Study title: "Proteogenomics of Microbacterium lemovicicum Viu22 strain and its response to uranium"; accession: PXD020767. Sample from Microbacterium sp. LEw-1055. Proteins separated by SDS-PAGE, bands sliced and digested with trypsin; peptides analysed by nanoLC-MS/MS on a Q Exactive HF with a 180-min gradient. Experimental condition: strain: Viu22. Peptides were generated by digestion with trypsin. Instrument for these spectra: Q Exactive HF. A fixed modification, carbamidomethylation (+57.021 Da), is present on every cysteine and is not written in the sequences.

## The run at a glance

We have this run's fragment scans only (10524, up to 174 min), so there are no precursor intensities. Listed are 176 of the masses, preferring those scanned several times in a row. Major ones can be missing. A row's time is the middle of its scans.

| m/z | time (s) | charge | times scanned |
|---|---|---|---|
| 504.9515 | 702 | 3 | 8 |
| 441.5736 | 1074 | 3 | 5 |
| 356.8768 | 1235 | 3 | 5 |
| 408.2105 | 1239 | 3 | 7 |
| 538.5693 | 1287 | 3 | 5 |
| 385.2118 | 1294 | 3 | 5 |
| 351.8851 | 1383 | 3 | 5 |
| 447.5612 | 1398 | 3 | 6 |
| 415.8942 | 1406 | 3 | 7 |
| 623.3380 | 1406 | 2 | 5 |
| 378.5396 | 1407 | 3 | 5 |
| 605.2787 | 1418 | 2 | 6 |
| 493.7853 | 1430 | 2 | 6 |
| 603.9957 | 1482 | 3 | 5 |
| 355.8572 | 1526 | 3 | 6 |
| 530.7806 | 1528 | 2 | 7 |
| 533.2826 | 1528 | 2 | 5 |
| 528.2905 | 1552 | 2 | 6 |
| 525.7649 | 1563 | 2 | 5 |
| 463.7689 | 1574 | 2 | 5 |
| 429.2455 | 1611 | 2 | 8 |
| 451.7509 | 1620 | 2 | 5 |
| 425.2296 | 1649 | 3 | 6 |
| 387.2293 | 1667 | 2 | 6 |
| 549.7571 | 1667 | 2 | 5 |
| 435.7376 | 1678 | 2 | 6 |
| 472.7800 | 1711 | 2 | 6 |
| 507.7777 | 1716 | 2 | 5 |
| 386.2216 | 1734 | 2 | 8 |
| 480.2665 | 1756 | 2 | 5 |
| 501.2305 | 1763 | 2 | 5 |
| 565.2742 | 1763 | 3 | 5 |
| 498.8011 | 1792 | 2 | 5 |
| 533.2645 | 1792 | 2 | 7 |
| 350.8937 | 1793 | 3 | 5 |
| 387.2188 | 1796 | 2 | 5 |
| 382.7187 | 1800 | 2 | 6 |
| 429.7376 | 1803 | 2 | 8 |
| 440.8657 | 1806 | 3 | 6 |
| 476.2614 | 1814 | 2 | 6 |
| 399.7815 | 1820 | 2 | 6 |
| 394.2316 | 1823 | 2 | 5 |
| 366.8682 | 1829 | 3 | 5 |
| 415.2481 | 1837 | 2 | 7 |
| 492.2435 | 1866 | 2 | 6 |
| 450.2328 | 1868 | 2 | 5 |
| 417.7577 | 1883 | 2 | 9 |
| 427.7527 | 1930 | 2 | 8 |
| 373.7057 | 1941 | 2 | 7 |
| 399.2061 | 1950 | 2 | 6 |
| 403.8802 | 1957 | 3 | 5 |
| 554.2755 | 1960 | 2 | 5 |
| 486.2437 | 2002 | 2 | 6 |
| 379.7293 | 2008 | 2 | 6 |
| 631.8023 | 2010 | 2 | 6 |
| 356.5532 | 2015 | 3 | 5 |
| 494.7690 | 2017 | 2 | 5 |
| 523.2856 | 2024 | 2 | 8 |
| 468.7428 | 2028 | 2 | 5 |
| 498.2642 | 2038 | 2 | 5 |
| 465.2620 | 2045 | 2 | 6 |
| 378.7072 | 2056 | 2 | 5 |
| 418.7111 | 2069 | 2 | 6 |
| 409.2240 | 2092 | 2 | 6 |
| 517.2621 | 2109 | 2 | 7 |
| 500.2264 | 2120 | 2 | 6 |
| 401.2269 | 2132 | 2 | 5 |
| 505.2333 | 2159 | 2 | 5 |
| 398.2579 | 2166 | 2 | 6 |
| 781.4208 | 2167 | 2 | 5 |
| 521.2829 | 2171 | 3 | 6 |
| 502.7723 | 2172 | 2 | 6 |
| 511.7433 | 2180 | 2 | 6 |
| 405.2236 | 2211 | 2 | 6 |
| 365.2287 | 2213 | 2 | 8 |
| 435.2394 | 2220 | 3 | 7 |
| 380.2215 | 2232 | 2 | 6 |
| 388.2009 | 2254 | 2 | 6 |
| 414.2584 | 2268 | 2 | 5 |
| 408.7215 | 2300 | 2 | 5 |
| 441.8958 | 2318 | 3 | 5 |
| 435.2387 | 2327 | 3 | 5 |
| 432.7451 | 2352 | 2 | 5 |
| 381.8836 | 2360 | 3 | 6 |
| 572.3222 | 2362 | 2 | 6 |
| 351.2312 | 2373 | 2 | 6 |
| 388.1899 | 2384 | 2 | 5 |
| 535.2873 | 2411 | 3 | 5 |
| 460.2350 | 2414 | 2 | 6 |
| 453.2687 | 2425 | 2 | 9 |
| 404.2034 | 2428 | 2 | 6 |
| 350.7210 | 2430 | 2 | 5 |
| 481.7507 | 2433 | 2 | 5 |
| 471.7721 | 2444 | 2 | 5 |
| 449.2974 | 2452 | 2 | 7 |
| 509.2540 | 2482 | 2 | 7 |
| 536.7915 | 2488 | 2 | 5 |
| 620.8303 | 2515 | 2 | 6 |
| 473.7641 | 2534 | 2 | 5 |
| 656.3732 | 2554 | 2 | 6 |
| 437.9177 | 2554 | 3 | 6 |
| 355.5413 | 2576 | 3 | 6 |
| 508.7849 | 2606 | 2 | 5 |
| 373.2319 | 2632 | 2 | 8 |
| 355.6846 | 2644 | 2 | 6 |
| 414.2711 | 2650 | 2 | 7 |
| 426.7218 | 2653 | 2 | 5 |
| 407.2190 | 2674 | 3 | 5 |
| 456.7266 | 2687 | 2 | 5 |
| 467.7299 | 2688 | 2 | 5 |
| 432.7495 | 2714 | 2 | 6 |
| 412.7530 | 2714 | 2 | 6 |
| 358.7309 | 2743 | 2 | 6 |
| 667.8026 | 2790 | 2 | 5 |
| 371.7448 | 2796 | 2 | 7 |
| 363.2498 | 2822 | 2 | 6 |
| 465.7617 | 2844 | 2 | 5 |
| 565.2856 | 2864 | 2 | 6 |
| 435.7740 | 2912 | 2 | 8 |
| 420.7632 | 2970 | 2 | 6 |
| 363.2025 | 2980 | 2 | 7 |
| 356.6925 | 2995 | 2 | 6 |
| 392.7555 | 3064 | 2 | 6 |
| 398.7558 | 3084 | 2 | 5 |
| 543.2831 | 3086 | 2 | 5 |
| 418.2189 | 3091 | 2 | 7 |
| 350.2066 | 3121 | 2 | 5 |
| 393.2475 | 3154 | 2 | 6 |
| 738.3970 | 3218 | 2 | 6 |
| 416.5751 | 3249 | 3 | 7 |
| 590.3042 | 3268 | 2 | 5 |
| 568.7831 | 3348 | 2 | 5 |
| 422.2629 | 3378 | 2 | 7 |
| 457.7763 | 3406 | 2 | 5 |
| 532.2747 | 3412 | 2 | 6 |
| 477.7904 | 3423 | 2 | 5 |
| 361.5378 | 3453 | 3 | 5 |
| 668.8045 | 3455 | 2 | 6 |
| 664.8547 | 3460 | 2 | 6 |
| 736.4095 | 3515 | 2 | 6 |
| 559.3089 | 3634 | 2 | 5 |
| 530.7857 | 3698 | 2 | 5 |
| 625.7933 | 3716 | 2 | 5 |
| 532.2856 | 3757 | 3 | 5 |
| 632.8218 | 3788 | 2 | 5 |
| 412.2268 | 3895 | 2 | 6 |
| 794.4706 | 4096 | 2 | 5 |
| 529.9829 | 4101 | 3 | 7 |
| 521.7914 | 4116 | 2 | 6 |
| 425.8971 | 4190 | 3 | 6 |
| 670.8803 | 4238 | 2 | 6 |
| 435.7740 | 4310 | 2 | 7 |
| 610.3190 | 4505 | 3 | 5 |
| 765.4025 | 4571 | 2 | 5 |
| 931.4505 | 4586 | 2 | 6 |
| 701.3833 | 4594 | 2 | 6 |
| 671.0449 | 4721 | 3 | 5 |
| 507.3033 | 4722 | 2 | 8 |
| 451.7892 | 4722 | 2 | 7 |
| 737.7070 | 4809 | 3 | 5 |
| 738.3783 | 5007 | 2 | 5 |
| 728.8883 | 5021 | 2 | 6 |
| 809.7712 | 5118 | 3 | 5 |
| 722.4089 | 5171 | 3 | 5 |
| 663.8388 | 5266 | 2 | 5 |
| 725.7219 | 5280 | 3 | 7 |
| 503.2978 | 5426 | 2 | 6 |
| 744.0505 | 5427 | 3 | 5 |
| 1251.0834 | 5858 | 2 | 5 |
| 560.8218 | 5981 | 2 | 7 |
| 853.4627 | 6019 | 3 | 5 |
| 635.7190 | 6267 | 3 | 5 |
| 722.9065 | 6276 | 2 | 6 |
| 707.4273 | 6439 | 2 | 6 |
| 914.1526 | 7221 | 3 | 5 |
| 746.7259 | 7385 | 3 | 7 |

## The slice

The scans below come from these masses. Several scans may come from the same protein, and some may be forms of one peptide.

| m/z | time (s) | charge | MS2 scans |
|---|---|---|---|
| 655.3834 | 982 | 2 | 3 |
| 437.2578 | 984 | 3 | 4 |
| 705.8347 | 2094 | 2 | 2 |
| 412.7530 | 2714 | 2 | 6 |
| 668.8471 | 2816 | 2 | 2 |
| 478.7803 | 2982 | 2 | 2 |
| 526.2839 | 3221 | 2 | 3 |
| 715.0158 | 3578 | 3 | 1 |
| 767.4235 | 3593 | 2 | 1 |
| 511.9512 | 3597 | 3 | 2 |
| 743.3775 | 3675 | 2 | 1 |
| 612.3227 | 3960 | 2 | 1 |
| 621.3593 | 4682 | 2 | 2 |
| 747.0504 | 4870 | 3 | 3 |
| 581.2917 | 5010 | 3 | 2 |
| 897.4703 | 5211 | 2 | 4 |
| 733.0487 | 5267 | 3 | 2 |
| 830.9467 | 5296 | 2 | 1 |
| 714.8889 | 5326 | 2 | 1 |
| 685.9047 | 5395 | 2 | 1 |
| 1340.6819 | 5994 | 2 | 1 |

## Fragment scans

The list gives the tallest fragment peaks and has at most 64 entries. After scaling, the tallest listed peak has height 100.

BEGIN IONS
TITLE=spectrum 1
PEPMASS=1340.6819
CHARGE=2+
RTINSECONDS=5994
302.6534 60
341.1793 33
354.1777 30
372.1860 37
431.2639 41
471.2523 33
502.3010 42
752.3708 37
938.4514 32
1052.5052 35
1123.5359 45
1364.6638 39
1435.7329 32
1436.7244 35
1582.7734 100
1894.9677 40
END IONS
Interpreted peaks: 431.2639 -> y4+, 502.3010 -> y5+, 938.4514 -> y9+, 1052.5052 -> y10+, 1123.5359 -> y11+, 1364.6638 -> y14+, 1435.7329 -> y15+, 1582.7734 -> y16+, 372.1860 -> b4+, 471.2523 -> b5+, 354.1777 -> b4-H2O+, 1436.7244 -> y15+ iso1
Possible identities:
1) NVTGVTTNPTIFAGALANGESYAGQVK: 0.90

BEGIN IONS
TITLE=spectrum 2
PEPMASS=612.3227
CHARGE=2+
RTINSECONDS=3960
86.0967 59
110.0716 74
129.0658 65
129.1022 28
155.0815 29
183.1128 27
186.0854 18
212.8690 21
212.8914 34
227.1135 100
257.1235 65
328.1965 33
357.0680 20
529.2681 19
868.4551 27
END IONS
Interpreted peaks: 227.1135 -> y2+, 868.4551 -> y8+, 129.0658 -> b2+, 257.1235 -> b4+, 186.0854 -> int GAG, 86.0967 -> L/I immonium, 110.0716 -> H immonium
Possible identities:
1) AGAGVTLNEALHA: 0.90

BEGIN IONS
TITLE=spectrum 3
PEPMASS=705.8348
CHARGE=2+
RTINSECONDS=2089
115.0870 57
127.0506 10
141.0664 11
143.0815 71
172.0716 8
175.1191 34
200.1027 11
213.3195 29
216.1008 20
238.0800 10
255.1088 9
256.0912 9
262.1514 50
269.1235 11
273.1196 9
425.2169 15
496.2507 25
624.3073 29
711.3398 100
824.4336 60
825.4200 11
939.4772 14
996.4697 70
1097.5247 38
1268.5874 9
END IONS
Interpreted peaks: 175.1191 -> y1+, 262.1514 -> y2+, 425.2169 -> y3+, 496.2507 -> y4+, 624.3073 -> y5+, 711.3398 -> y6+, 824.4336 -> y7+, 996.4697 -> y9+, 1097.5247 -> y10+, 1268.5874 -> y12+, 143.0815 -> b2+, 200.1027 -> b3+, 115.0870 -> a2+, 172.0716 -> int GN, 255.1088 -> int GNT-H2O, 273.1196 -> int GNT
Possible identities:
1) AAGNTGDISQAYSR: 0.99

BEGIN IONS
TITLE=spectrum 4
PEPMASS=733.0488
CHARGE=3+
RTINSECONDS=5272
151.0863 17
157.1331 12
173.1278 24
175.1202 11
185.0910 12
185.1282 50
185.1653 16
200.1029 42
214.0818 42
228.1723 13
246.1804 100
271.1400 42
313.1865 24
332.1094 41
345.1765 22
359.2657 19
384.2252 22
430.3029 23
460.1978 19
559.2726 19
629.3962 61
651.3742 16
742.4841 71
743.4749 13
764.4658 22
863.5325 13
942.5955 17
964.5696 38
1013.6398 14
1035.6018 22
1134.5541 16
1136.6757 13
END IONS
Interpreted peaks: nothing assigned
Possible identities: unassigned

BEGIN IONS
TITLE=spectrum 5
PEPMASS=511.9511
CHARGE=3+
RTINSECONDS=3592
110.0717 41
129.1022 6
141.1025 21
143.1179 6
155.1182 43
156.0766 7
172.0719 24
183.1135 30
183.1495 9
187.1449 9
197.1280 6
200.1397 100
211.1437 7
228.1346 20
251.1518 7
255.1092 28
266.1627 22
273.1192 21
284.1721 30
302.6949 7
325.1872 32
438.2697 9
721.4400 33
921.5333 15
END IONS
Interpreted peaks: 284.1721 -> y2+, 721.4400 -> y6+, 921.5333 -> y8+, 228.1346 -> b2+, 129.1022 -> y1-H2O+, 266.1627 -> y2-H2O+, 200.1397 -> a2+, 172.0719 -> int GN, 183.1495 -> int PL-CO, 211.1437 -> int PL, 251.1518 -> int IH, 255.1092 -> int GNT-H2O, 273.1192 -> int GNT, 325.1872 -> int PLN, 438.2697 -> int PLNI, 110.0717 -> H immonium
Possible identities:
1) NIGNTIAEPLNIHK: 0.90

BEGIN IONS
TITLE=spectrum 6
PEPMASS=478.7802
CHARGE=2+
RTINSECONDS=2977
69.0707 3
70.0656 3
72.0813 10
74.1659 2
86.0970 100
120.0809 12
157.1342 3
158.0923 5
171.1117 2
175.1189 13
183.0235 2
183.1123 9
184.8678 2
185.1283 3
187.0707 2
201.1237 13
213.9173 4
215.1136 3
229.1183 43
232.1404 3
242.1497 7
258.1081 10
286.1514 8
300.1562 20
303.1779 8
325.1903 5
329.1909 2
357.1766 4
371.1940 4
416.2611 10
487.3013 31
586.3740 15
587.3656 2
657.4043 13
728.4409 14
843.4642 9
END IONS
Interpreted peaks: 175.1189 -> y1+, 232.1404 -> y2+, 303.1779 -> y3+, 416.2611 -> y4+, 487.3013 -> y5+, 657.4043 -> y7+, 728.4409 -> y8+, 843.4642 -> y9+, 229.1183 -> b2+, 300.1562 -> b3+, 371.1940 -> b4+, 158.0923 -> y1-NH3+, 215.1136 -> y2-NH3+, 286.1514 -> y3-NH3+, 201.1237 -> a2+, 157.1342 -> int AI-CO, 171.1117 -> int AV, 185.1283 -> int AI, 187.0707 -> int DA, 242.1497 -> int AAV, 258.1081 -> int DAA, 357.1766 -> int DAAV, 72.0813 -> V immonium, 86.0970 -> L/I immonium
Possible identities:
1) IDAAVAIAGR: 0.99

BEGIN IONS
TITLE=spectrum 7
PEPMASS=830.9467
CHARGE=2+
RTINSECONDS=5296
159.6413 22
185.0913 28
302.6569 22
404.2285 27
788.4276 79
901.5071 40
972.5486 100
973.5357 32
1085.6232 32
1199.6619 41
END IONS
Interpreted peaks: 404.2285 -> y4+, 788.4276 -> y8+, 901.5071 -> y9+, 972.5486 -> y10+, 1085.6232 -> y11+, 1199.6619 -> y12+
Possible identities:
1) STTTANLAIALAETGAR: 0.90
Source protein: non-specific protein-tyrosine kinase (NS220_03830, A0A147F0T8, Microbacterium testaceum)

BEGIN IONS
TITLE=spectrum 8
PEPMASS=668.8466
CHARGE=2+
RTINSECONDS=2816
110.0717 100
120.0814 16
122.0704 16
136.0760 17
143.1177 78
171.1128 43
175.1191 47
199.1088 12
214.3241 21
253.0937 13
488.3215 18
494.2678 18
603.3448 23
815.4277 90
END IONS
Interpreted peaks: 175.1191 -> y1+, 488.3215 -> y4+, 603.3448 -> y5+, 815.4277 -> y7+, 171.1128 -> b2+, 143.1177 -> a2+, 253.0937 -> int DH, 110.0717 -> H immonium
Possible identities:
1) GIVDHPDDVTIR: 0.90

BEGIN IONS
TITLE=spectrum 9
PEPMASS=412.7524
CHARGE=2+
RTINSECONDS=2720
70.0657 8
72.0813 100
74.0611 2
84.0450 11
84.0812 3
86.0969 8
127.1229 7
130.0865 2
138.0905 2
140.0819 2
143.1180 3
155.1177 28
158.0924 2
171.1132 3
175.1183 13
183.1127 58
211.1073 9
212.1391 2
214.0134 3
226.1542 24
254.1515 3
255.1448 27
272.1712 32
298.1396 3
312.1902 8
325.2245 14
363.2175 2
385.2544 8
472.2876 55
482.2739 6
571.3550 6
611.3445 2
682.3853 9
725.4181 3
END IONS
Interpreted peaks: nothing assigned
Possible identities: unknown

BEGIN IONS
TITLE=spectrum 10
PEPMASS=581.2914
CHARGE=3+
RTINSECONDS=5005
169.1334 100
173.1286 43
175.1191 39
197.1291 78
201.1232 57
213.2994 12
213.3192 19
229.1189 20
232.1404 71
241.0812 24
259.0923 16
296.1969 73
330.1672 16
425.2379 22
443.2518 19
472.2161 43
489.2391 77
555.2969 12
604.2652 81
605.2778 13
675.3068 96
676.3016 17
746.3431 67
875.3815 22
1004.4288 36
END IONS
Interpreted peaks: 175.1191 -> y1+, 232.1404 -> y2+, 489.2391 -> y4+, 604.2652 -> y5+, 675.3068 -> y6+, 746.3431 -> y7+, 875.3815 -> y8+, 1004.4288 -> y9+, 201.1232 -> b2+, 443.2518 -> b4+, 472.2161 -> y4-NH3+, 296.1969 -> b3-H2O+, 425.2379 -> b4-H2O+, 173.1286 -> a2+, 169.1334 -> int PV-CO, 197.1291 -> int PV, 229.1189 -> int VE, 241.0812 -> int EE-H2O, 259.0923 -> int EE, 330.1672 -> int SLE
Possible identities:
1) LSLEPVVEEAADQEGR: 0.99

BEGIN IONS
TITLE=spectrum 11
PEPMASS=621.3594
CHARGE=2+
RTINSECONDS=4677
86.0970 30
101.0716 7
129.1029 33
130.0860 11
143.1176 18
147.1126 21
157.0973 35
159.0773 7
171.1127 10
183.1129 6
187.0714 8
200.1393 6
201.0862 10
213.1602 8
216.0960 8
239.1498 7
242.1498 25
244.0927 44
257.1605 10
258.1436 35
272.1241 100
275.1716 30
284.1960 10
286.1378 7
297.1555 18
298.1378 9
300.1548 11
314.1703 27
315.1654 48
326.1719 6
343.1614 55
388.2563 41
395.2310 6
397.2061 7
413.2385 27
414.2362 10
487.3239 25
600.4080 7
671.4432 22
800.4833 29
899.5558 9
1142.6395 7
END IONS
Interpreted peaks: 147.1126 -> y1+, 275.1716 -> y2+, 388.2563 -> y3+, 487.3239 -> y4+, 600.4080 -> y5+, 671.4432 -> y6+, 800.4833 -> y7+, 899.5558 -> y8+, 1142.6395 -> y11+, 157.0973 -> b2+, 272.1241 -> b3+, 343.1614 -> b4+, 130.0860 -> y1-NH3+, 257.1605 -> y2-H2O+, 258.1436 -> y2-NH3+, 129.1029 -> a2+, 315.1654 -> a4+, 143.1176 -> int AV-CO, 159.0773 -> int DA-CO, 171.1127 -> int AV, 187.0714 -> int DA, 201.0862 -> int EA, 213.1602 -> int LV, 242.1498 -> int LQ, 244.0927 -> int GDA, 284.1960 -> int ALV, 286.1378 -> int DAV, 300.1548 -> int AVE, 314.1703 -> int EAL, 413.2385 -> int VEAL, 86.0970 -> L/I immonium, 101.0716 -> Q immonium
Possible identities:
1) VGDAVEALVLQK: 0.99

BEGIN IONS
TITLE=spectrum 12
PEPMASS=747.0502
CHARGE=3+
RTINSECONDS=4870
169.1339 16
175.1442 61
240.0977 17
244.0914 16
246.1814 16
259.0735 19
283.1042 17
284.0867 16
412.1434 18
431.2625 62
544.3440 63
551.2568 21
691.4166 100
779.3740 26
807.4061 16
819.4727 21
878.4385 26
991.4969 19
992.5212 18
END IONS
Interpreted peaks: nothing assigned
Possible identities: no peptide assigned

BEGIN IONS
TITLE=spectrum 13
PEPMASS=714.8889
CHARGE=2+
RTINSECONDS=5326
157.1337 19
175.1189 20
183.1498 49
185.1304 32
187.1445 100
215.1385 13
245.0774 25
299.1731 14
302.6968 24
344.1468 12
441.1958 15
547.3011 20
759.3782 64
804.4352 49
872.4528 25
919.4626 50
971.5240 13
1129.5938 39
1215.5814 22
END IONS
Interpreted peaks: nothing assigned
Possible identities: unknown

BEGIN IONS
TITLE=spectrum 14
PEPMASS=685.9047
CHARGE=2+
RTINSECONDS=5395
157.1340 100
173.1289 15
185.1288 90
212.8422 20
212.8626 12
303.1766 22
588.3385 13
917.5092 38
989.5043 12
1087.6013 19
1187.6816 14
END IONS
Interpreted peaks: 588.3385 -> y6+, 917.5092 -> y9+, 1087.6013 -> y11+, 185.1288 -> b2+, 157.1340 -> a2+
Possible identities:
1) AIVGLTEVVGGSLR: 0.90

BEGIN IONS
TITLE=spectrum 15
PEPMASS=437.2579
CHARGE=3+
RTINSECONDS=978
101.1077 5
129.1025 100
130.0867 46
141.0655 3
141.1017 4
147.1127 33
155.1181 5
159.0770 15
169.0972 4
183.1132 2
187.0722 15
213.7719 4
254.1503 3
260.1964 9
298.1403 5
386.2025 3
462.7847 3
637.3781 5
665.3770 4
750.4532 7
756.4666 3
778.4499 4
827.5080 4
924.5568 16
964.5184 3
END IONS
Interpreted peaks: 147.1127 -> y1+, 260.1964 -> y2+, 756.4666 -> y7+, 827.5080 -> y8+, 924.5568 -> y9+, 462.7847 -> y9++, 386.2025 -> b4+, 129.1025 -> y1-H2O+, 130.0867 -> y1-NH3+, 183.1132 -> b2-NH3+, 298.1403 -> b3-NH3+, 101.1077 -> a1+, 141.0655 -> int AS-H2O, 141.1017 -> int AP-CO, 159.0770 -> int AS, 169.0972 -> int AP, 187.0722 -> int AD, 254.1503 -> int PGV
Possible identities:
1) KADAPASRPGVLK: 0.90

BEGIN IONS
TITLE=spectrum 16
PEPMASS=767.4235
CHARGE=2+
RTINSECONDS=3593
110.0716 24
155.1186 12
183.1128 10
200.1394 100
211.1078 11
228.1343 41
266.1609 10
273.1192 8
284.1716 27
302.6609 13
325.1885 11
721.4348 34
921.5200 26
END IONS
The same neutral mass as scan 5, at another charge and at about the same time. Shared peaks include that scan's b2+, y2+, y6+ and y8+.
Interpreted peaks: 284.1716 -> y2+, 721.4348 -> y6+, 921.5200 -> y8+, 228.1343 -> b2+, 266.1609 -> y2-H2O+, 211.1078 -> b2-NH3+, 200.1394 -> a2+, 273.1192 -> int GNT, 325.1885 -> int PLN, 110.0716 -> H immonium
Possible identities:
1) NIGNTIAEPLNIHK: 0.90

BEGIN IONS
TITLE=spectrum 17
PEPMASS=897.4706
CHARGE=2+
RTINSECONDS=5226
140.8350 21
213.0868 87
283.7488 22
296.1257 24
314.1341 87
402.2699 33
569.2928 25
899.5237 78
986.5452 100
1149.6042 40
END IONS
Interpreted peaks: 402.2699 -> y4+, 899.5237 -> y9+, 986.5452 -> y10+, 1149.6042 -> y11+, 213.0868 -> int PD, 296.1257 -> int PDT-H2O, 314.1341 -> int PDT, 569.2928 -> int PTEAVA
Possible identities:
1) IAPDTFYSPTEAVAIAK: 0.90

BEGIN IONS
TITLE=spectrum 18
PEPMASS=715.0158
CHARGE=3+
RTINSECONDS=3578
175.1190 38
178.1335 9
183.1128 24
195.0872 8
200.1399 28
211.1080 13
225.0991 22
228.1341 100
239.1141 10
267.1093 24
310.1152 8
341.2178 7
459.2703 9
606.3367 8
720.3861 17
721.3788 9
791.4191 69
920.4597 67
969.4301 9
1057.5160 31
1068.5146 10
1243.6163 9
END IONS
Interpreted peaks: 175.1190 -> y1+, 459.2703 -> y4+, 606.3367 -> y5+, 720.3861 -> y6+, 791.4191 -> y7+, 920.4597 -> y8+, 1057.5160 -> y9+, 1243.6163 -> y11+, 228.1341 -> b2+, 341.2178 -> b3+, 211.1080 -> b2-NH3+, 969.4301 -> b9-H2O+, 1068.5146 -> b10-H2O+, 200.1399 -> a2+, 195.0872 -> int HG, 225.0991 -> int SH, 239.1141 -> int HE-CO, 267.1093 -> int HE, 310.1152 -> int HGD
Possible identities:
1) LNLSHGDYSVHEANFANVR: 0.99

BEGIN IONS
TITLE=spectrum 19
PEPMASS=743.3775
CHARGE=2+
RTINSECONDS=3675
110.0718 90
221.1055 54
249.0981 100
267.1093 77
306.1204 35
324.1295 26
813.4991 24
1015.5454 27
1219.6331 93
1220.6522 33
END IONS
Interpreted peaks: 813.4991 -> y7+, 1015.5454 -> y9+, 1219.6331 -> y11+, 267.1093 -> b2+, 324.1295 -> b3+, 249.0981 -> b2-H2O+, 306.1204 -> b3-H2O+, 110.0718 -> H immonium
Possible identities:
1) EHGFSDVQIGQLR: 0.90

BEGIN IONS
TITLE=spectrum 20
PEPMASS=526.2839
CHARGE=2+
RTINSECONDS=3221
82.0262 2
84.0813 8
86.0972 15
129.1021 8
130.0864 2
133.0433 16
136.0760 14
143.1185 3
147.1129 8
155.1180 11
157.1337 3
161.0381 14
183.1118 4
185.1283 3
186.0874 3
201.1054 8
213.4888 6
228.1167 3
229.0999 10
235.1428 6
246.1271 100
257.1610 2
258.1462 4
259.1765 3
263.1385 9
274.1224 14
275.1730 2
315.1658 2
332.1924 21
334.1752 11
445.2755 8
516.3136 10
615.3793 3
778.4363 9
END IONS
Interpreted peaks: 147.1129 -> y1+, 275.1730 -> y2+, 332.1924 -> y3+, 445.2755 -> y4+, 516.3136 -> y5+, 615.3793 -> y6+, 778.4363 -> y7+, 274.1224 -> b2+, 129.1021 -> y1-H2O+, 130.0864 -> y1-NH3+, 257.1610 -> y2-H2O+, 258.1462 -> y2-NH3+, 315.1658 -> y3-NH3+, 133.0433 -> a1+, 246.1271 -> a2+, 157.1337 -> int AI-CO, 185.1283 -> int AI, 186.0874 -> int GQ, 235.1428 -> int YV-CO, 263.1385 -> int YV, 334.1752 -> int YVA, 84.0813 -> K-NH3 immonium, 86.0972 -> L/I immonium, 136.0760 -> Y immonium
Possible identities:
1) CIYVAIGQK: 0.99
Source protein: ATP synthase subunit alpha (atpA, A0A147ESU5, Microbacterium testaceum)

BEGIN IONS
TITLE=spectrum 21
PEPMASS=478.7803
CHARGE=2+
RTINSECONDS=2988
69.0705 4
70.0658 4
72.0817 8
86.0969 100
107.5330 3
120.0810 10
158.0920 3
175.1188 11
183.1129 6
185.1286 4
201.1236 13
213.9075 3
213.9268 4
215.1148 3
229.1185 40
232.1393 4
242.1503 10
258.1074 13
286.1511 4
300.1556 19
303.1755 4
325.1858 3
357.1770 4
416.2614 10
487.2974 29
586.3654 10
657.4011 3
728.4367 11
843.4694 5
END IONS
Same precursor as scan 6 and at about the same time. Shared peaks include scan 6's y1+, y2+, y3+, y4+, y5+, y7+, y8+ and y9+.
Interpreted peaks: 175.1188 -> y1+, 232.1393 -> y2+, 303.1755 -> y3+, 416.2614 -> y4+, 487.2974 -> y5+, 586.3654 -> y6+, 657.4011 -> y7+, 728.4367 -> y8+, 843.4694 -> y9+, 229.1185 -> b2+, 300.1556 -> b3+, 158.0920 -> y1-NH3+, 215.1148 -> y2-NH3+, 286.1511 -> y3-NH3+, 201.1236 -> a2+, 185.1286 -> int AI, 242.1503 -> int AAV, 258.1074 -> int DAA, 357.1770 -> int DAAV, 72.0817 -> V immonium, 86.0969 -> L/I immonium
Possible identities:
1) IDAAVAIAGR: 0.99

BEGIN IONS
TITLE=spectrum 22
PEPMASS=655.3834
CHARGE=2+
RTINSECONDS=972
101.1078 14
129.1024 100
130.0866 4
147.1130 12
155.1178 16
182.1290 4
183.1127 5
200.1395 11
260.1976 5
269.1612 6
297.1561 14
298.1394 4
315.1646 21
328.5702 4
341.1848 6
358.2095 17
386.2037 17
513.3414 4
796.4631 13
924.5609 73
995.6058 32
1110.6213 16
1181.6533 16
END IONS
The same neutral mass as scan 15, at another charge and at about the same time. The peaks in common include scan 15's b4+, y1+, y2+ and y9+.
Interpreted peaks: 147.1130 -> y1+, 260.1976 -> y2+, 513.3414 -> y5+, 924.5609 -> y9+, 995.6058 -> y10+, 1110.6213 -> y11+, 1181.6533 -> y12+, 200.1395 -> b2+, 315.1646 -> b3+, 386.2037 -> b4+, 129.1024 -> y1-H2O+, 130.0866 -> y1-NH3+, 182.1290 -> b2-H2O+, 183.1127 -> b2-NH3+, 297.1561 -> b3-H2O+, 298.1394 -> b3-NH3+, 101.1078 -> a1+, 358.2095 -> a4+
Possible identities:
1) KADAPASRPGVLK: 0.99

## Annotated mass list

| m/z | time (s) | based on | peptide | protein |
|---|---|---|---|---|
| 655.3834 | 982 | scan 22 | KADAPASRPGVLK | - |
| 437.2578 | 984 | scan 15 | KADAPASRPGVLK | - |
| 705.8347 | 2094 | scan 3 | AAGNTGDISQAYSR | - |
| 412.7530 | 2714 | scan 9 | unknown | - |
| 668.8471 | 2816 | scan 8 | GIVDHPDDVTIR | - |
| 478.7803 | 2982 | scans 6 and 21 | IDAAVAIAGR | - |
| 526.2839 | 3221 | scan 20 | CIYVAIGQK | atpA |
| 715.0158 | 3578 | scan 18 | LNLSHGDYSVHEANFANVR | - |
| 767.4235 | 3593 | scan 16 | NIGNTIAEPLNIHK | - |
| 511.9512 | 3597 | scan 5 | NIGNTIAEPLNIHK | - |
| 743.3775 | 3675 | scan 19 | EHGFSDVQIGQLR | - |
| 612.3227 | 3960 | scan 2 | AGAGVTLNEALHA | - |
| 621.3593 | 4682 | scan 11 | VGDAVEALVLQK | - |
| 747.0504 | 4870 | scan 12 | unknown | - |
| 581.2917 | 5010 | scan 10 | LSLEPVVEEAADQEGR | - |
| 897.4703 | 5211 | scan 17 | IAPDTFYSPTEAVAIAK | - |
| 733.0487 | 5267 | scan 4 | unknown | - |
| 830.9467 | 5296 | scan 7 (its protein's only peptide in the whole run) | STTTANLAIALAETGAR | non-specific protein-tyrosine kinase (A0A147F0T8) (rests on one peptide) |
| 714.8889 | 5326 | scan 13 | unknown | - |
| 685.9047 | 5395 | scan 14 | AIVGLTEVVGGSLR | - |
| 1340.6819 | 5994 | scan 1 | NVTGVTTNPTIFAGALANGESYAGQVK | - |